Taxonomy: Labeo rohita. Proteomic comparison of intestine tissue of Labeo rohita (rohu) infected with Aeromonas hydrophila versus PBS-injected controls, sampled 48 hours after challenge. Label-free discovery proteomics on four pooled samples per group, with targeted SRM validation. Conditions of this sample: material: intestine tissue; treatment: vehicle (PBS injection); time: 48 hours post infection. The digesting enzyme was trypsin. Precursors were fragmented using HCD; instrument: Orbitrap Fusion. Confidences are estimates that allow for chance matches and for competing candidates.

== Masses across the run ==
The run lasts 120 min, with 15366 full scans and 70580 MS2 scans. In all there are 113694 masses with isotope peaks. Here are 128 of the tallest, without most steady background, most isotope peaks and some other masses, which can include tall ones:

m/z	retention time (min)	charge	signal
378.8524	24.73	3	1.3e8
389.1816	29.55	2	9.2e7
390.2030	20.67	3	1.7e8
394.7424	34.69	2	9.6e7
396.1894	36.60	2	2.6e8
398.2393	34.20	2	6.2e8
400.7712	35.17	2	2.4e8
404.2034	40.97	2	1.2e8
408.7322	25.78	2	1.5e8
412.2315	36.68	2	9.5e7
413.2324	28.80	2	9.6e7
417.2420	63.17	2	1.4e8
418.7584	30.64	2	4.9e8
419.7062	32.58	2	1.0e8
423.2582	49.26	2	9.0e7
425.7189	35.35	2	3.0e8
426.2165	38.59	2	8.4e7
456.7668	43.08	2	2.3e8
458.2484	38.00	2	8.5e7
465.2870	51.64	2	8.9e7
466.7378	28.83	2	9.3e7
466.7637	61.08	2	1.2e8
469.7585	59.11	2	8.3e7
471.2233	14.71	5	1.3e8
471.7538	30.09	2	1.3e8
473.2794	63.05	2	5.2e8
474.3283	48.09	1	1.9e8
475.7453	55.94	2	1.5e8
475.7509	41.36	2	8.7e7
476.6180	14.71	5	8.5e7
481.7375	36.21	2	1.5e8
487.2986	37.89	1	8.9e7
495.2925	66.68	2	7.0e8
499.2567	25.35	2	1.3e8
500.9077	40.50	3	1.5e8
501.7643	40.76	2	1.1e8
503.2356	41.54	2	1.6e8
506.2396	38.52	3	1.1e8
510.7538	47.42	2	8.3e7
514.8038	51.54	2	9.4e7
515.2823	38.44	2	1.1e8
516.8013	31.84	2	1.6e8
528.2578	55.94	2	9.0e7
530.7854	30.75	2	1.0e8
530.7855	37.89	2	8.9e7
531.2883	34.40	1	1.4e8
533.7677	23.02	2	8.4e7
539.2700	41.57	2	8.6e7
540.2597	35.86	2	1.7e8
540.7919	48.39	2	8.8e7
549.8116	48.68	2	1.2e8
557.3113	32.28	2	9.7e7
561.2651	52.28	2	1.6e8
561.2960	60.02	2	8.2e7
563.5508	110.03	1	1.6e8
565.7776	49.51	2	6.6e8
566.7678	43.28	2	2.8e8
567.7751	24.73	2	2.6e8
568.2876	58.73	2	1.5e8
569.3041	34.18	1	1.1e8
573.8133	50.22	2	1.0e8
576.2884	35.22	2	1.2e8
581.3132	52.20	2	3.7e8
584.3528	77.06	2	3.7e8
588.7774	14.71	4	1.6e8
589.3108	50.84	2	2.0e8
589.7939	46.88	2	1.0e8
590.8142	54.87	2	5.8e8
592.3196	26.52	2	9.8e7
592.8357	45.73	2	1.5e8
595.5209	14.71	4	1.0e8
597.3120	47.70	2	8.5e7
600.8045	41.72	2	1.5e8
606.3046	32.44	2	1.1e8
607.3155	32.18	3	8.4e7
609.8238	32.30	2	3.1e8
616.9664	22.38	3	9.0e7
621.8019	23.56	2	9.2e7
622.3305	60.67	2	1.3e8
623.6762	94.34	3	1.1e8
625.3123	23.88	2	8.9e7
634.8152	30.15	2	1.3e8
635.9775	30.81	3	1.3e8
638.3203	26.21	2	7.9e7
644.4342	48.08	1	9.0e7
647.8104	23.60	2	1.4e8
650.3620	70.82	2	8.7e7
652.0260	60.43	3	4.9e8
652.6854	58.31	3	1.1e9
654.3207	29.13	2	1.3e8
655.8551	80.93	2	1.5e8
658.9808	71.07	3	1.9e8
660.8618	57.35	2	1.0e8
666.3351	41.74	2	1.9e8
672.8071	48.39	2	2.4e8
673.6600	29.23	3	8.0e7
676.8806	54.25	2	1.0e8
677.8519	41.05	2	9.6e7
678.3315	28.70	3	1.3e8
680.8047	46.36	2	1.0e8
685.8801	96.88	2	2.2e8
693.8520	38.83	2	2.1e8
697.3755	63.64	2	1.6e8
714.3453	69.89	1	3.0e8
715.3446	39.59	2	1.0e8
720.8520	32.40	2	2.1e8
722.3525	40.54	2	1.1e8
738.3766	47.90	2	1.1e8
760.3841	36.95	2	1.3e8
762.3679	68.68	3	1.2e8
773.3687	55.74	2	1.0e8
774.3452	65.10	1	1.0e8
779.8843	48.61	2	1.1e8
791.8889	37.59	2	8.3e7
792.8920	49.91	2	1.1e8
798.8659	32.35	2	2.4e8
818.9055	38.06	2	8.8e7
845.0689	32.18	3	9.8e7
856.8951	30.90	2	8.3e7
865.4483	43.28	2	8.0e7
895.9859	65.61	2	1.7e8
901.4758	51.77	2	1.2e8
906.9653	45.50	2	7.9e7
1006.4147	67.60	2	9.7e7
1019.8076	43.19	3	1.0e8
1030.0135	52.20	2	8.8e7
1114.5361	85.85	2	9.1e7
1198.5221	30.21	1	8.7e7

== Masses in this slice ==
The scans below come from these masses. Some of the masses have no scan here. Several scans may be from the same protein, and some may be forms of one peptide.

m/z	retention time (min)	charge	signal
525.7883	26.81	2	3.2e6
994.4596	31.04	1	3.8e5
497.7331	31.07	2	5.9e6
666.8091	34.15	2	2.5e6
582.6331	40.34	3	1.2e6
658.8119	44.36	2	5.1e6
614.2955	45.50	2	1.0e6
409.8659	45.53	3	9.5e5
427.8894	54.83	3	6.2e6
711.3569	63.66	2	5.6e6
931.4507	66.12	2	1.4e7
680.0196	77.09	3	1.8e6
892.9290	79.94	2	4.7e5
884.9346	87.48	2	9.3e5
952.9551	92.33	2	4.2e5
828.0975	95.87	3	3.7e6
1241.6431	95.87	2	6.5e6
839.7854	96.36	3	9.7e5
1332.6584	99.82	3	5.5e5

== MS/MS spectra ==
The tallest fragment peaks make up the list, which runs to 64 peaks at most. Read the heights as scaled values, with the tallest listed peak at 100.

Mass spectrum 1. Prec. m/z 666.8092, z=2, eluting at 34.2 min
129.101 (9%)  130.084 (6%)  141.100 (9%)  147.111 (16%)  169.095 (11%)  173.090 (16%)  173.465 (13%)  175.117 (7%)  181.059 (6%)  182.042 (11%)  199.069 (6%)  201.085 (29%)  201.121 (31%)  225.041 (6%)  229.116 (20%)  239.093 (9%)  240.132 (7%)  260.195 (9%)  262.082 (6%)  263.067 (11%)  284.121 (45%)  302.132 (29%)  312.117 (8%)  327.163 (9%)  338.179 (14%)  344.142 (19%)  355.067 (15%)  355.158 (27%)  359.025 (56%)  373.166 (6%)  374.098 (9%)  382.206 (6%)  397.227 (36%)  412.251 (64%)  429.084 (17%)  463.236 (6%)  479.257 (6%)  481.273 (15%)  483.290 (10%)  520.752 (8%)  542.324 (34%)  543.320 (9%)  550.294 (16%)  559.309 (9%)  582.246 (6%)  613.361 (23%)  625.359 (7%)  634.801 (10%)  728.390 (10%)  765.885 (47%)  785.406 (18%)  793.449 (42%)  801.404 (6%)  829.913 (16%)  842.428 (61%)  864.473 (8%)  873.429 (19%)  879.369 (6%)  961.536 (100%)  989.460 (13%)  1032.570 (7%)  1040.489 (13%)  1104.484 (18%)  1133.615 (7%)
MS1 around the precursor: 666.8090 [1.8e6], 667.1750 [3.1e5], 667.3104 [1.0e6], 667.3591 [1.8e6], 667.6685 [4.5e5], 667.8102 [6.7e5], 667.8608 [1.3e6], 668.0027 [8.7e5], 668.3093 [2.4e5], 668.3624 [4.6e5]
Match: VEDM(ox)GGDAPNALK
Est. probability: 99%
Protein: a variant or close relative of Cadherin-17-like protein (ROHU_005002, A0A498NEK9)
Annotated peaks:
129.101	y1-18
130.084	y1-17
147.111	y1
201.121	a2
229.116	b2
260.195	y2
262.082	M(ox)GG internal
284.121	DAP internal
344.142	b3
542.324	y5
613.361	y6
634.801	prec-64^2+
728.390	y7
785.406	y8
842.428	y9
989.460	y10
1040.489	y11-64
1104.484	y11
Probable co-eluting peptide: AETAPAPAAAAPPAK [z=2] - b2 201.085, b3 302.132, b4 373.166, y4 412.251, y5 483.290, y7 625.359, y9 793.449, y11 961.536, y12 1032.570, y13 1133.615

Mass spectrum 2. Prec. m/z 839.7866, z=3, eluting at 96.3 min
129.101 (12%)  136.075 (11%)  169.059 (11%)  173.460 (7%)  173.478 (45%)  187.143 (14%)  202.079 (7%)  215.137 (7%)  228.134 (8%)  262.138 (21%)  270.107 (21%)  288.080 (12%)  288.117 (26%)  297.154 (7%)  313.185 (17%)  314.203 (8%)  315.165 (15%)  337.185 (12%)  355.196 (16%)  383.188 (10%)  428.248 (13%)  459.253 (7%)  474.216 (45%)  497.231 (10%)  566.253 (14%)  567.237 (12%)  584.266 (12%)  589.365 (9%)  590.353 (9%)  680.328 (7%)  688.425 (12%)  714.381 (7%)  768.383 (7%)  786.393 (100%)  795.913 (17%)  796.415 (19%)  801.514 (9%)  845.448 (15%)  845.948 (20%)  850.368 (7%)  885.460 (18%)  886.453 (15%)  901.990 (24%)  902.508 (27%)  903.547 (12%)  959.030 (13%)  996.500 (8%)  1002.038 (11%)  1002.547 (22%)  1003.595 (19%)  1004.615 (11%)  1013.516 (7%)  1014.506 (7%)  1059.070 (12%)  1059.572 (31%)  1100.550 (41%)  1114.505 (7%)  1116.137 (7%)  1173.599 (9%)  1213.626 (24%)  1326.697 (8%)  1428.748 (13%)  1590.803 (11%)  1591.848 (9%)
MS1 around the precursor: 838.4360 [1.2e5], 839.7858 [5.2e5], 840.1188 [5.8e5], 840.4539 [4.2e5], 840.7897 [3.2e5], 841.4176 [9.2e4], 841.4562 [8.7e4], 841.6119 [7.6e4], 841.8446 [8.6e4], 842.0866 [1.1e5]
Match: EGTLNSLLVYTLLSQVPSKPDDK
Est. probability: 99%
Protein: Cadherin-17-like protein (ROHU_005002, A0A498NEK9)
Annotated peaks:
129.101	y1-18
136.075	imm. Y
169.059	b2-18
187.143	TL-28 internal
202.079	NS internal
215.137	TL internal
228.134	LN internal
262.138	y2
270.107	b3-18
288.117	b3
297.154	LNS-18 internal
313.185	PSK internal
314.203	SLL internal
315.165	LNS internal
383.188	b4-18
428.248	LNSL internal
474.216	y4
497.231	b5-18
584.266	b6-18
714.381	y13^2+
768.383	y7-18
786.393	y7
795.913	y14^2+
796.415	y14^2+ M+1
845.448	y15^2+
845.948	y15^2+ M+1
885.460	y8
901.990	y16^2+
996.500	y9-17
1002.038	y18^2+
1002.547	y18^2+ M+1
1013.516	y9
1059.070	y19^2+
1059.572	y19^2+ M+1
1100.550	y10
1173.599	b11-18
1213.626	y11

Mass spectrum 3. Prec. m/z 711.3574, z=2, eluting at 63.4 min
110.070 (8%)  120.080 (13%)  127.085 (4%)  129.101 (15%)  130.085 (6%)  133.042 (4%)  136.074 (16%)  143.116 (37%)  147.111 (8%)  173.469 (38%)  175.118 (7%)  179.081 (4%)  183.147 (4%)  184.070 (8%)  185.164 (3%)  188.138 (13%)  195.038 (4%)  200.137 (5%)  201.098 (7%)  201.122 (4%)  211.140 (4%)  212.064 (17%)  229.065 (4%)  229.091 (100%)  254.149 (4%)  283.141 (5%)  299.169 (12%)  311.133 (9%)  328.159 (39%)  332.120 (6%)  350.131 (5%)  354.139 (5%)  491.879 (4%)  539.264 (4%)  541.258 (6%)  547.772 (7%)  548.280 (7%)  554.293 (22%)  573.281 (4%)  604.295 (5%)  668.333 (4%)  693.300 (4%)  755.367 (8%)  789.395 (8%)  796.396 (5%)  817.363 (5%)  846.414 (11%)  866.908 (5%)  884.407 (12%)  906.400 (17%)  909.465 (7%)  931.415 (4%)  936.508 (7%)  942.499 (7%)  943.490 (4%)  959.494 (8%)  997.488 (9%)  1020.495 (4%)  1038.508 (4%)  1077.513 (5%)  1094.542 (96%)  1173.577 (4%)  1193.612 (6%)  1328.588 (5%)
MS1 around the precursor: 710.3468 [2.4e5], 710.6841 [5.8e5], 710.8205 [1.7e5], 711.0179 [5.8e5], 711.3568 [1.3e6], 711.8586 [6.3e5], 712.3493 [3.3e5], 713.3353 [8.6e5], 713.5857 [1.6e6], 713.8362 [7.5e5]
Match: NNVPLESNPFYK
Est. probability: 99%
Protein: Cadherin-17-like protein (ROHU_005002, A0A498NEK9)
Annotated peaks:
120.080	imm. F
129.101	y1-18
130.085	y1-17
136.074	imm. Y
147.111	y1
183.147	PL-28 internal
201.098	a2
211.140	PL internal
212.064	b2-17
229.091	b2
311.133	b3-17
328.159	b3
539.264	y9-17^2+
541.258	PLESN internal
547.772	y9^2+
554.293	y4
668.333	y5
755.367	y6
884.407	y7
997.488	y8
1077.513	y9-17
1094.542	y9
1193.612	y10

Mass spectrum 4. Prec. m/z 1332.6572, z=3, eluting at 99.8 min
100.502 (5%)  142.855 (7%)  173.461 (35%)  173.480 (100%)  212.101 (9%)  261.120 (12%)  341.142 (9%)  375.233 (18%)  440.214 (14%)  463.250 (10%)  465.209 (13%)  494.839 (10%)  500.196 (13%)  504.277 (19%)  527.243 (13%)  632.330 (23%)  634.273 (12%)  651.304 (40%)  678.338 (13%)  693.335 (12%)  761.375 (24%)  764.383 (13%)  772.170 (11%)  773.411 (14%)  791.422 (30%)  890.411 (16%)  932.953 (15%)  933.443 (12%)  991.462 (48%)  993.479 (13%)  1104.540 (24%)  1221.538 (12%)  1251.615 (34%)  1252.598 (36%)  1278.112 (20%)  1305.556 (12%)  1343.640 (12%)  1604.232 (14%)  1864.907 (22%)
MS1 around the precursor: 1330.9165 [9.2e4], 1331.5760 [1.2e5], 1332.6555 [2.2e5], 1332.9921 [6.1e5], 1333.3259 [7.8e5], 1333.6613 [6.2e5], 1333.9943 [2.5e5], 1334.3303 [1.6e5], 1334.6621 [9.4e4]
Match: YSIVSQIPNPENVPYFGINPESGEIFITEEGAESLR
Est. probability: 90%
Protein: Cadherin-17-like protein (ROHU_005002, A0A498NEK9)
Annotated peaks:
212.101	PN internal
261.120	PY internal
341.142	NPE internal
375.233	y3
440.214	PENV internal
463.250	b4
465.209	PYFG internal
500.196	PESGE internal
504.277	y4
632.330	y6
651.304	PNPENV internal
678.338	b6
761.375	y7
773.411	b7-18
791.422	b7
890.411	y8
991.462	y9
1104.540	y10
1251.615	y11
1278.112	y23^2+
1864.907	y34-17^2+

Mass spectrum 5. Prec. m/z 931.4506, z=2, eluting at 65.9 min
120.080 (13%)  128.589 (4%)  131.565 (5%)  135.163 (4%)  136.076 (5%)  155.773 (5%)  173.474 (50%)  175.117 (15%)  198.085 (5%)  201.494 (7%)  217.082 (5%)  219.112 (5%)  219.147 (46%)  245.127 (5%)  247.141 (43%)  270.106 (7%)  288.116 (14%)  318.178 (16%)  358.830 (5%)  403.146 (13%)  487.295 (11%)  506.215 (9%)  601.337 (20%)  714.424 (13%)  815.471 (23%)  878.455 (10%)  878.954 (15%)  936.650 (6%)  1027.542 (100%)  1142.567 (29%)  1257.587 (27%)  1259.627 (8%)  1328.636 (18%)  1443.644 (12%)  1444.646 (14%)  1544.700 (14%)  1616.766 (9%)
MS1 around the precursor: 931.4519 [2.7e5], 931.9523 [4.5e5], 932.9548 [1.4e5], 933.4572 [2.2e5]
Match: VFATDADDPDTLNAQLR
Est. probability: 99%
Protein: Cadherin-17-like protein (ROHU_005002, A0A498NEK9)
Annotated peaks:
120.080	imm. F
175.117	y1
217.082	TD internal
219.112	FA internal
219.147	a2
247.141	b2
270.106	ATD-18 internal
288.116	ATD internal
318.178	b3
487.295	y4
601.337	y5
714.424	y6
815.471	y7
1027.542	y9
1142.567	y10
1257.587	y11
1328.636	y12
1443.644	y13
1444.646	y13 M+1
1544.700	y14

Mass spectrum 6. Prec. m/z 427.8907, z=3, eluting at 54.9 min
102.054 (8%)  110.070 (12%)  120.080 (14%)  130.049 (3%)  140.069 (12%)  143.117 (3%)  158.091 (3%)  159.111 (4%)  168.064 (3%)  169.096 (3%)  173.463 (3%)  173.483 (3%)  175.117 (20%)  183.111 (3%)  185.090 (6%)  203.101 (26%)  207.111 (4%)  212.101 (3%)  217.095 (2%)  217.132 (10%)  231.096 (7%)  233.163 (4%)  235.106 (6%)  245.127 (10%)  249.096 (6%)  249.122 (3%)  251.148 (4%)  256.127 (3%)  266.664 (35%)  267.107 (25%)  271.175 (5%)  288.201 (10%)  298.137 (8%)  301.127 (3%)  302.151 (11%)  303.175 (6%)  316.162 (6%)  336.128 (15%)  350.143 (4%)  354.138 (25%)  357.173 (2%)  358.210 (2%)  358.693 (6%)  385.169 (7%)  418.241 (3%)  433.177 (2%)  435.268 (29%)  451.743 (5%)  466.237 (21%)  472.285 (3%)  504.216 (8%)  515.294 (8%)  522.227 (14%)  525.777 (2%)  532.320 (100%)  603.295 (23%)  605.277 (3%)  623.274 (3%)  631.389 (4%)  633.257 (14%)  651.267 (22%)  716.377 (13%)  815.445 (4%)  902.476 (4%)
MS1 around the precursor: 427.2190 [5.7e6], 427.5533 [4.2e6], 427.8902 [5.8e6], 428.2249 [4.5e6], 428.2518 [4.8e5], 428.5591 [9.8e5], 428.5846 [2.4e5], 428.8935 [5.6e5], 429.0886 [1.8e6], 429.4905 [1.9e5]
Match: EHSPAEVPFLR
Est. probability: 99%
Protein: Cadherin-17-like protein (ROHU_005002, A0A498NEK9)
Annotated peaks:
102.054	a1
110.070	imm. H
120.080	imm. F
158.091	y1-17
169.096	PA internal
175.117	y1
185.090	SP internal
217.095	b4-18^2+
217.132	PF-28 internal
245.127	PF internal
249.096	b2-18
256.127	SPA internal
266.664	y4^2+
267.107	b2
271.175	y2-17
288.201	y2
298.137	PAE internal
336.128	b3-18
354.138	b3
358.210	PFL internal
385.169	SPAE internal
418.241	y3-17
433.177	b4-18
435.268	y3
504.216	b5-18
515.294	y4-17
522.227	b5
532.320	y4
623.274	a6
631.389	y5
633.257	b6-18
651.267	b6
Probable co-eluting peptide: TEFSVLHYAGR [z=3] - b2 231.096, y3 303.175, y4 466.237, y5 603.295, y6 716.377, y7 815.445, y8 902.476

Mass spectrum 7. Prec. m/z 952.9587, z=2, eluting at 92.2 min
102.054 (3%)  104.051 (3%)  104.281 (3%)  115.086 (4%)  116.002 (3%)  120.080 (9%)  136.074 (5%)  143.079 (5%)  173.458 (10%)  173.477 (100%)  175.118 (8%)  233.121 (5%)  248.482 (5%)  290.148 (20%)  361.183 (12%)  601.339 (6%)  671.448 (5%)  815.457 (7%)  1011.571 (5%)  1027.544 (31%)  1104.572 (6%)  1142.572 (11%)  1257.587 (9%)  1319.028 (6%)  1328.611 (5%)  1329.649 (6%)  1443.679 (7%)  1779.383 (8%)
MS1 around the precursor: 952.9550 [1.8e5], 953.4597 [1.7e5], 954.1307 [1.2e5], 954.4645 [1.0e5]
Relative to scan 5, the neutral mass is about 43.02 Da heavier. Recurring here: that scan's y1, y5, y7, y9, y10, y11 and y12.
Match: (carb)-VFATDADDPDTLNAQLR
Est. probability: 85%
Protein: Cadherin-17-like protein (ROHU_005002, A0A498NEK9)
Annotated peaks:
115.086	a1
120.080	imm. F
143.079	b1
175.118	y1
290.148	b2
361.183	b3
601.339	y5
815.457	y7
1027.544	y9
1142.572	y10
1257.587	y11
1328.611	y12
1443.679	y13

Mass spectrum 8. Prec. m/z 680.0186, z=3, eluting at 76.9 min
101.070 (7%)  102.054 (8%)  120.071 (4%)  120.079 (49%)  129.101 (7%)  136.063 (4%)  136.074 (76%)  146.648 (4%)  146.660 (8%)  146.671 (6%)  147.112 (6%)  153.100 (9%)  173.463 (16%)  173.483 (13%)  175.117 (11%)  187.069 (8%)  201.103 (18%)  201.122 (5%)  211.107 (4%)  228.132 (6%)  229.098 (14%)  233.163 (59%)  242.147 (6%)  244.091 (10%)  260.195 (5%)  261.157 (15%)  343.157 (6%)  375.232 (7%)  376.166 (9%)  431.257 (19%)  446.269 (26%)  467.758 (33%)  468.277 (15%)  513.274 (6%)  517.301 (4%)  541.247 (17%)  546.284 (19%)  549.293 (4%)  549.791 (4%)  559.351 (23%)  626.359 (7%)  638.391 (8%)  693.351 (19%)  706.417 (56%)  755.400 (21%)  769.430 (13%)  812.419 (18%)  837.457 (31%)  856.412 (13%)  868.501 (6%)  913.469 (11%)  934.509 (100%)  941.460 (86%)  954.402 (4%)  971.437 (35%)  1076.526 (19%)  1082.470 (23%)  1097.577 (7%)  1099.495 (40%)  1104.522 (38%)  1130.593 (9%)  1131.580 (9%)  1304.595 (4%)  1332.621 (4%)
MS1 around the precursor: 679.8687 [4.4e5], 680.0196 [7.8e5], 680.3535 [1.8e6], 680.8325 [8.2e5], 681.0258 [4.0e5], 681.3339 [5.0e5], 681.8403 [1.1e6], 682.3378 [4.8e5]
Match: LRENLEGEYPMFLATVR
Est. probability: 99%
Protein: Cadherin-17-like protein (ROHU_005002, A0A498NEK9)
Annotated peaks:
102.054	imm. E
120.079	imm. F
136.074	imm. Y
175.117	y1
187.069	EG internal
201.103	PM-28 internal
201.122	TV internal
228.132	NL internal
229.098	PM internal
244.091	EN internal
375.232	y3
376.166	PMF internal
446.269	y4
467.758	y8^2+
513.274	b4
549.293	y9^2+
549.791	y9^2+ M+1
559.351	y5
626.359	b5
706.417	y6
755.400	b6
812.419	b7
837.457	y7
913.469	a8
934.509	y8
941.460	b8
1076.526	a9
1097.577	y9
1104.522	b9
1332.621	b11
Probable co-eluting peptide: FLQDYFDGNLK [z=2] - y1 147.112, y2 260.195, b2 261.157, y4 431.257, y5 546.284, y6 693.351, y7 856.412, y8 971.437, y9 1099.495

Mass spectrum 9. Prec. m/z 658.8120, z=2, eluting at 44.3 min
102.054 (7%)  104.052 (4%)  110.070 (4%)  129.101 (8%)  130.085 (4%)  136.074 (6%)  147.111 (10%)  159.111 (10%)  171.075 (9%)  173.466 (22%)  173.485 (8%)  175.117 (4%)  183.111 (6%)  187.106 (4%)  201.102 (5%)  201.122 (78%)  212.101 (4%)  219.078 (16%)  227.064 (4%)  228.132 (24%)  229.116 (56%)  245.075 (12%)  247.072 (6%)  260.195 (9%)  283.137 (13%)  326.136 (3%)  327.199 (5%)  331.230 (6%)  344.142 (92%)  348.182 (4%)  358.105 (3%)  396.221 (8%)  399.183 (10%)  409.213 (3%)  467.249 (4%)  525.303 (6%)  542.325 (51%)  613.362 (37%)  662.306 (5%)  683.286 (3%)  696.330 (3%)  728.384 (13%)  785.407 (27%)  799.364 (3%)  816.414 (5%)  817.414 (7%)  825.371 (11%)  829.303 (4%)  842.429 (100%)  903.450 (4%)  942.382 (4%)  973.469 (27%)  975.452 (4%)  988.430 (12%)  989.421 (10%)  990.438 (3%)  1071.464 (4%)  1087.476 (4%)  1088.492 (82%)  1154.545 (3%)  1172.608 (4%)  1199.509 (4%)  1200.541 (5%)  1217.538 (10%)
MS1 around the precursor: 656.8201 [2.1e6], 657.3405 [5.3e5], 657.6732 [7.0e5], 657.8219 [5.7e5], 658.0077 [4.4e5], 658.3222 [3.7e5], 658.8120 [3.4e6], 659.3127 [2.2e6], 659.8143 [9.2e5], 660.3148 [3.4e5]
Against scan 1, the neutral mass is about 15.99 Da lighter. The peaks in common include that scan's b3, y1, y2, y5, y6, y7, y8 and y9. Shifted by that mass: scan 1's y10 to 973.469, y11 to 1088.492.
Match: VEDMGGDAPNALK
Est. probability: 99%
Protein: a variant or close relative of Cadherin-17-like protein (ROHU_005002, A0A498NEK9)
Annotated peaks:
102.054	imm. E
104.052	imm. M
129.101	y1-18
130.085	y1-17
147.111	y1
201.122	a2
212.101	PN internal
219.078	DM-28 internal
227.064	ED-18 internal
229.116	b2
245.075	ED internal
247.072	DM internal
260.195	y2
283.137	APN internal
326.136	b3-18
331.230	y3
344.142	b3
396.221	PNAL internal
525.303	y5-17
542.325	y5
613.362	y6
728.384	y7
785.407	y8
842.429	y9
973.469	y10
1071.464	y11-17
1088.492	y11
1217.538	y12
Probable co-eluting peptide: INVYYNEASGGK [z=2] - b2 228.132, b3 327.199, y4 348.182, y7 662.306, y8 825.371, y9 988.430

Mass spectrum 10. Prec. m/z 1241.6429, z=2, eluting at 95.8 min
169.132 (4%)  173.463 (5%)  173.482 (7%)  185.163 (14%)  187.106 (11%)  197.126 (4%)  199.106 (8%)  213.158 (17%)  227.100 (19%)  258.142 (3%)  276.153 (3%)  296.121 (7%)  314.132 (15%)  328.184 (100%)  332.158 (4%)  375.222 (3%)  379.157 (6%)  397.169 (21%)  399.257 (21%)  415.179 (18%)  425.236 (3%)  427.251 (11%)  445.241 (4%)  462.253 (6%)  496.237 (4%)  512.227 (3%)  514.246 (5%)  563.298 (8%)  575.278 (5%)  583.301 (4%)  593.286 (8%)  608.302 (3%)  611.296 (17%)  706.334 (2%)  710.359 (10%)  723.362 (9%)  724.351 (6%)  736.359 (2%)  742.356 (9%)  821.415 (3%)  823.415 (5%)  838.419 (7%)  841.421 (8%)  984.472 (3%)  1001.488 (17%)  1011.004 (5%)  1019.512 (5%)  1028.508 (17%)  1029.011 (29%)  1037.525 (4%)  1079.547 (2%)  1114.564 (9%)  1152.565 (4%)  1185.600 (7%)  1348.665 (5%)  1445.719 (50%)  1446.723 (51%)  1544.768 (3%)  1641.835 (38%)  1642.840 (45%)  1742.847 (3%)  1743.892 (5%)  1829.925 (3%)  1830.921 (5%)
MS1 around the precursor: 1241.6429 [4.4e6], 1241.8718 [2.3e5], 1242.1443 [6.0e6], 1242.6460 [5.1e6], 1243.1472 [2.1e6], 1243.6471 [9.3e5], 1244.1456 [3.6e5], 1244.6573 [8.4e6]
Match: VLDVPESTPVPYAIYQFTSVEK
Est. probability: 99%
Protein: a variant or close relative of Cadherin-17-like protein (ROHU_005002, A0A498NEK9)
Annotated peaks:
169.132	VP-28 internal
185.163	a2
187.106	SV internal
197.126	VP internal
199.106	TP internal
213.158	b2
227.100	PE internal
258.142	y2-18
276.153	y2
296.121	PES-18 internal
314.132	PES internal
328.184	b3
332.158	PYA internal
375.222	y3
399.257	a4
415.179	PEST internal
425.236	LDVP internal
427.251	b4
445.241	PYAI internal
462.253	y4
512.227	PESTP internal
563.298	y5
608.302	PYAIY internal
611.296	PESTPV internal
710.359	y6
723.362	y12^2+
736.359	PYAIYQ internal
821.415	y14^2+
823.415	b8-18
838.419	y7
841.421	b8
1001.488	y8
1019.512	y18-18^2+
1028.508	y18^2+
1029.011	y18^2+ M+1
1114.564	y9
1185.600	y10
1348.665	y11
1445.719	y12
1446.723	y12 M+1
1641.835	y14
1642.840	y14 M+1
1829.925	y16
1830.921	y16 M+1

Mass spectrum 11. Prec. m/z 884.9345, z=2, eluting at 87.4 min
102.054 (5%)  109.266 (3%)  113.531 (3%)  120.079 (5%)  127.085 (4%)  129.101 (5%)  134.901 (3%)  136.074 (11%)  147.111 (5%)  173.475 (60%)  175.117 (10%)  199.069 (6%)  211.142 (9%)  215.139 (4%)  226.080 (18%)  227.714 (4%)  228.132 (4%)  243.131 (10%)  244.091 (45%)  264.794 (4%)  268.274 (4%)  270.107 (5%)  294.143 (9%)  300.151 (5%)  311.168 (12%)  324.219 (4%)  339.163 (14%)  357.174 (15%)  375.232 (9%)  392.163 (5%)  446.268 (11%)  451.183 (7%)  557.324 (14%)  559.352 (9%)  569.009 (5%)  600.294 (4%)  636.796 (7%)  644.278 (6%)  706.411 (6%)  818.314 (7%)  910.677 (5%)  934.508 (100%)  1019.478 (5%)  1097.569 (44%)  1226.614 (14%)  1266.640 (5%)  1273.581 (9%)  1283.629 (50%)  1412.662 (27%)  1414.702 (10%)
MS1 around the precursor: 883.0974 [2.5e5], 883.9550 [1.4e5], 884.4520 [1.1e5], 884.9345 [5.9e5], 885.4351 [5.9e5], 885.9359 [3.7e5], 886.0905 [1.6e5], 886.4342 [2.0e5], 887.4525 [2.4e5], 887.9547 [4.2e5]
Compared with scan 8, this peptide measures about 269.18 Da lighter. Shared peaks include scan 8's y1, y3, y4, y5, y6, y8 and y9. Shifted by that mass: that scan's b4 to 244.091 (b2 here), b5 to 357.174 (b3 here).
Match: ENLEGEYPMFLATVR
Est. probability: 99%
Protein: Cadherin-17-like protein (ROHU_005002, A0A498NEK9)
Annotated peaks:
102.054	a1
120.079	imm. F
136.074	imm. Y
175.117	y1
215.139	LE-28 internal
226.080	b2-18
228.132	NL internal
243.131	LE internal
244.091	b2
300.151	LEG internal
339.163	b3-18
357.174	b3
375.232	y3
392.163	YPM internal
446.268	y4
559.352	y5
706.411	y6
818.314	b7-17
934.508	y8
1097.569	y9
1226.614	y10
1283.629	y11
1412.662	y12

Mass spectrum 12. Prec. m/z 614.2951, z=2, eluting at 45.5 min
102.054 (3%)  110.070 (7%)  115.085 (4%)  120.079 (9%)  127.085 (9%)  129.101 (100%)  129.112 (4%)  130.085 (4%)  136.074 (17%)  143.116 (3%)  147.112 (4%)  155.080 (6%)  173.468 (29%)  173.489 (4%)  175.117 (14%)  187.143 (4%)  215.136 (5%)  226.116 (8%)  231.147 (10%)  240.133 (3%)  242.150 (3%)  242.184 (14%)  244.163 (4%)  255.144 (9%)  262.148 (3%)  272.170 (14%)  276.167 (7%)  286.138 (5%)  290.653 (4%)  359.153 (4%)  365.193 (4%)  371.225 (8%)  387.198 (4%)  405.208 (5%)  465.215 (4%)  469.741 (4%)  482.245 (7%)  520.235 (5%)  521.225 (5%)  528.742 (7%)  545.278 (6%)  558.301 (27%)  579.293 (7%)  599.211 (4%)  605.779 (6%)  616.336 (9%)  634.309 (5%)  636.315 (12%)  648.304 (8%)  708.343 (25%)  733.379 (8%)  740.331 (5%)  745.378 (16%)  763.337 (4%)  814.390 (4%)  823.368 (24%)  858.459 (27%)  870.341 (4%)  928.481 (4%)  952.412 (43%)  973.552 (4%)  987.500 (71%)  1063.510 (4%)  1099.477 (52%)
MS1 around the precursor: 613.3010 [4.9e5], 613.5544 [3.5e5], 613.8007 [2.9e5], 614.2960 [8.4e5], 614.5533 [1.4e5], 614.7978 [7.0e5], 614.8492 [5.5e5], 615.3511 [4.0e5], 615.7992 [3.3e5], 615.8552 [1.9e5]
Match: KFEDYC(cam)IPR
Est. probability: 99%
Protein: Cadherin-17-like protein (ROHU_005002, A0A498NEK9)
Annotated peaks:
102.054	imm. E
120.079	imm. F
129.112	imm. R
136.074	imm. Y
175.117	y1
255.144	y2-17
272.170	y2
276.167	b2
387.198	b3-18
405.208	b3
520.235	b4
545.278	y4
605.779	prec-17^2+
708.343	y5
823.368	y6
952.412	y7
1099.477	y8
Probable co-eluting peptide: IKELEEALQR [z=2] - b2 242.184, b3 371.225, y5 616.336, y6 745.378, y7 858.459, y8 987.500

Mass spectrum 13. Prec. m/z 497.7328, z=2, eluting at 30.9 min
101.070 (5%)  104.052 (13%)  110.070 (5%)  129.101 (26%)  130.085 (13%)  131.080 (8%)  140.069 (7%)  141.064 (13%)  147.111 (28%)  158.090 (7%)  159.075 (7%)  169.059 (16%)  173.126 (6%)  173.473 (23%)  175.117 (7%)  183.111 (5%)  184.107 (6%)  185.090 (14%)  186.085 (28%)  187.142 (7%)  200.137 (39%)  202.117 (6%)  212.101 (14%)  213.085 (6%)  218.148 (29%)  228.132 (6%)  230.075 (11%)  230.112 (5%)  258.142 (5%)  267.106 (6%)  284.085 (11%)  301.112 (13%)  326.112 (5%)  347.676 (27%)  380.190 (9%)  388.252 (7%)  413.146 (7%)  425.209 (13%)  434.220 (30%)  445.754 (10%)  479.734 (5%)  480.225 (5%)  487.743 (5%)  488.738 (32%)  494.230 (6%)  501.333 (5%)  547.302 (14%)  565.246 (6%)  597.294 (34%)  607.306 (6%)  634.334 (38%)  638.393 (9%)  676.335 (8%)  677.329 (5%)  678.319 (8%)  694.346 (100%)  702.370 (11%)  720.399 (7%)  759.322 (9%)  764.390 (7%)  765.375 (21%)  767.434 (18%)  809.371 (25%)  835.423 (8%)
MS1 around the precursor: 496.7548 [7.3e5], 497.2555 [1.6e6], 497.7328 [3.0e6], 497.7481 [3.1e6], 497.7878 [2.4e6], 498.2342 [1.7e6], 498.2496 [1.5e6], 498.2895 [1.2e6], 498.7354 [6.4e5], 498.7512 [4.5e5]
Match: ANDPTASYR
Est. probability: 99%
Protein: Cadherin-17-like protein (ROHU_005002, A0A498NEK9)
Annotated peaks:
158.090	a2
169.059	b2-17
175.117	y1
186.085	b2
284.085	b3-17
301.112	b3
347.676	y6^2+
425.209	y3
597.294	y5
676.335	y6-18
694.346	y6
809.371	y7
Probable co-eluting peptide: NIEHIIQK [z=2] - y1 147.111, b2 228.132, y3 388.252, b4 494.230, y4 501.333, y5 638.393, b6 720.399, y6 767.434

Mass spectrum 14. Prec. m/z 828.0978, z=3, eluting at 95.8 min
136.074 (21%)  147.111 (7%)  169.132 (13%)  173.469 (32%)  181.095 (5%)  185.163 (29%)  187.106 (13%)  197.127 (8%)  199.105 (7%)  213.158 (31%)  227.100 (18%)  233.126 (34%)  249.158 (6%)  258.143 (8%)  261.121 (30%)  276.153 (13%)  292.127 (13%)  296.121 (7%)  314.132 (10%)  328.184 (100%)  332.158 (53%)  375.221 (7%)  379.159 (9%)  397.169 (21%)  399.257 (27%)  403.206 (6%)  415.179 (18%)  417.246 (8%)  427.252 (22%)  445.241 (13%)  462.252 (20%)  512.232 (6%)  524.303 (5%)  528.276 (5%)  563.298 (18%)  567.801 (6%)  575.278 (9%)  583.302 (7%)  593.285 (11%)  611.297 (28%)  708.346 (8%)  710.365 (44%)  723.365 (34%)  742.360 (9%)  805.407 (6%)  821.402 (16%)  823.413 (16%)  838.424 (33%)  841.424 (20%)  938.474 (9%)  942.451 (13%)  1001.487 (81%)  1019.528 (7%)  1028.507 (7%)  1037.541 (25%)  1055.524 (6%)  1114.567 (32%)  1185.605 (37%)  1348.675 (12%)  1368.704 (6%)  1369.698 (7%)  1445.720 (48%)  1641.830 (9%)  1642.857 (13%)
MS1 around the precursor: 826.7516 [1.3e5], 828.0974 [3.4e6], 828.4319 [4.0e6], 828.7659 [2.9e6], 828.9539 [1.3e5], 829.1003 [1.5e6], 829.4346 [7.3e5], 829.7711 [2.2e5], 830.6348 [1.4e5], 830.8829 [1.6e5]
Same neutral mass as scan 10, at another charge and at about the same time. Recurring here: that scan's y8, y9, y10, y11, y12, y12^2+, y14 and y18^2+.
Match: VLDVPESTPVPYAIYQFTSVEK
Est. probability: 99%
Protein: a variant or close relative of Cadherin-17-like protein (ROHU_005002, A0A498NEK9)
Annotated peaks:
136.074	imm. Y
147.111	y1
169.132	VP-28 internal
181.095	TP-18 internal
185.163	a2
187.106	SV internal
197.127	VP internal
199.105	TP internal
213.158	b2
227.100	PE internal
233.126	PY-28 internal
258.143	y2-18
261.121	PY internal
276.153	y2
292.127	YQ internal
296.121	PES-18 internal
314.132	PES internal
328.184	b3
332.158	PYA internal
375.221	y3
399.257	a4
415.179	PEST internal
427.252	b4
445.241	PYAI internal
462.252	y4
512.232	PESTP internal
524.303	b5
528.276	PVPYA internal
563.298	y5
611.297	PESTPV internal
710.365	y6
723.365	y12^2+
821.402	y7-17
823.413	b8-18
838.424	y7
841.424	b8
938.474	b9
1001.487	y8
1019.528	b10-18
1028.507	y18^2+
1037.541	b10
1114.567	y9
1185.605	y10
1348.675	y11
1368.704	b13
1369.698	b13 M+1
1445.720	y12
1641.830	y14

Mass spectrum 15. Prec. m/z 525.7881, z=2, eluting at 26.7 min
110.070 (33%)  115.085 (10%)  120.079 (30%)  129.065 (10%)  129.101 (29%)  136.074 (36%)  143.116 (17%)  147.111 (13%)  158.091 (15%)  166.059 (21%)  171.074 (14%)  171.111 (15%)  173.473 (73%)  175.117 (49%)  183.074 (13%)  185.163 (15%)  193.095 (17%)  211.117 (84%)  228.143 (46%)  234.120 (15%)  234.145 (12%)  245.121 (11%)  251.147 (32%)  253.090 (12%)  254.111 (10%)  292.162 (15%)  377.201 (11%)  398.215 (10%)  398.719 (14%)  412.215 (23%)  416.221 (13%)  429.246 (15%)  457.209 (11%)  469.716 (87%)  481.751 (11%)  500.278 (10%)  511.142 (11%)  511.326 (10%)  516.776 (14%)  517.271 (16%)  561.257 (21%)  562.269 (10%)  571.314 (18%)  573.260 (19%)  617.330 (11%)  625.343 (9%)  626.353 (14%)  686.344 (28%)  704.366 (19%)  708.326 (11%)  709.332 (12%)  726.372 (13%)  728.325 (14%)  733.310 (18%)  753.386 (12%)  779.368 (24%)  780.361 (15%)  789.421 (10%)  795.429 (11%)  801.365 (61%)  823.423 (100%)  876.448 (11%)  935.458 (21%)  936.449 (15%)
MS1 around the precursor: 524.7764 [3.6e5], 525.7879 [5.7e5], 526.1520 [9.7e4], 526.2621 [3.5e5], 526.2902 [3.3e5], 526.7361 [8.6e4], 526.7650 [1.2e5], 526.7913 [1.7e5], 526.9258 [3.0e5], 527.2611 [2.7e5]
Match: ARPTISYSR
Est. probability: 99%
Protein: Cadherin-17-like protein (ROHU_005002, A0A498NEK9)
Annotated peaks:
136.074	imm. Y
158.091	y1-17
175.117	y1
211.117	b2-17
228.143	b2
245.121	y2-17
412.215	y7^2+
481.751	y8-17^2+
516.776	prec-18^2+
517.271	prec-17^2+
626.353	b6
726.372	y6
789.421	b7
823.423	y7
876.448	b8

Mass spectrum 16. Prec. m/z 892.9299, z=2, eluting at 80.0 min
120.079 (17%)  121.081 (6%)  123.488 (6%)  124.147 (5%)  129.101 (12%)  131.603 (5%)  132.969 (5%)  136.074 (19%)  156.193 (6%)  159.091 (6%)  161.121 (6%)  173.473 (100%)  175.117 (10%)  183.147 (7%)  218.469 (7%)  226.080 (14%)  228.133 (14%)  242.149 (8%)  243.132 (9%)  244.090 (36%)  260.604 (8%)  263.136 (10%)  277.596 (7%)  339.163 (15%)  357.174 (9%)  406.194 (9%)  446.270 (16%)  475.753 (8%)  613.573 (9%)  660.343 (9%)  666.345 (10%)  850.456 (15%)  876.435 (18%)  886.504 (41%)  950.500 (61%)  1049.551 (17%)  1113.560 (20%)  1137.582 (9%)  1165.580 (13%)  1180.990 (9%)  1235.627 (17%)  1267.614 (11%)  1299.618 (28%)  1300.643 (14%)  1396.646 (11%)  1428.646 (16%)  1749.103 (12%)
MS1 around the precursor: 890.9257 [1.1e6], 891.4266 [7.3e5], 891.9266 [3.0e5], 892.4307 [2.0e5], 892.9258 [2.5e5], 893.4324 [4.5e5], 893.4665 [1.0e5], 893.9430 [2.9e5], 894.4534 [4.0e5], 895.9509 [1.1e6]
Against scan 11, this peptide measures about 15.99 Da heavier. Recurring here: that scan's b2, b3, y1 and y4. Shifted by that mass: scan 11's y8 to 950.500, y9 to 1113.560, y11 to 1299.618, y12 to 1428.646.
Match: ENLEGEYPM(ox)FLATVR
Est. probability: 99%
Protein: Cadherin-17-like protein (ROHU_005002, A0A498NEK9)
Annotated peaks:
120.079	imm. F
136.074	imm. Y
175.117	y1
226.080	b2-18
244.090	b2
339.163	b3-18
357.174	b3
446.270	y4
475.753	y8^2+
886.504	y8-64
950.500	y8
1113.560	y9
1235.627	y11-64
1299.618	y11
1428.646	y12

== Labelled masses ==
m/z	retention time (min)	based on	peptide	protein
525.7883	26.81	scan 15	ARPTISYSR	Cadherin-17-like protein (A0A498NEK9)
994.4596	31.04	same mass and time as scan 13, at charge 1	ANDPTASYR	Cadherin-17-like protein (A0A498NEK9)
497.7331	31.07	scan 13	ANDPTASYR	Cadherin-17-like protein (A0A498NEK9)
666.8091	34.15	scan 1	VEDM(ox)GGDAPNALK	a variant or close relative of Cadherin-17-like protein (A0A498NEK9)
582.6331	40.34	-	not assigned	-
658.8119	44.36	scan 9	VEDMGGDAPNALK	a variant or close relative of Cadherin-17-like protein (A0A498NEK9)
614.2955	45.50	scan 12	KFEDYC(cam)IPR	Cadherin-17-like protein (A0A498NEK9)
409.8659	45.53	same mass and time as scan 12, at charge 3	KFEDYC(cam)IPR	Cadherin-17-like protein (A0A498NEK9)
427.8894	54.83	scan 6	EHSPAEVPFLR	Cadherin-17-like protein (A0A498NEK9)
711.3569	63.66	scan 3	NNVPLESNPFYK	Cadherin-17-like protein (A0A498NEK9)
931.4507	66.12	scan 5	VFATDADDPDTLNAQLR	Cadherin-17-like protein (A0A498NEK9)
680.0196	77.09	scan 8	LRENLEGEYPMFLATVR	Cadherin-17-like protein (A0A498NEK9)
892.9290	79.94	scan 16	ENLEGEYPM(ox)FLATVR	Cadherin-17-like protein (A0A498NEK9)
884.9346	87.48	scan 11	ENLEGEYPMFLATVR	Cadherin-17-like protein (A0A498NEK9)
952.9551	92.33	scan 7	(carb)-VFATDADDPDTLNAQLR	Cadherin-17-like protein (A0A498NEK9)
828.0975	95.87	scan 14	VLDVPESTPVPYAIYQFTSVEK	a variant or close relative of Cadherin-17-like protein (A0A498NEK9)
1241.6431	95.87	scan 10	VLDVPESTPVPYAIYQFTSVEK	a variant or close relative of Cadherin-17-like protein (A0A498NEK9)
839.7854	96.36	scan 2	EGTLNSLLVYTLLSQVPSKPDDK	Cadherin-17-like protein (A0A498NEK9)
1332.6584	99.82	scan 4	YSIVSQIPNPENVPYFGINPESGEIFITEEGAESLR	Cadherin-17-like protein (A0A498NEK9)

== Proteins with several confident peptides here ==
- Scans 1, 2, 3, 4, 5, 6, 7, 8, 9, 10, 11, 12, 13, 14, 15 and 16: 12 peptides of Cadherin-17-like protein (ROHU_005002, A0A498NEK9) or of its close relatives.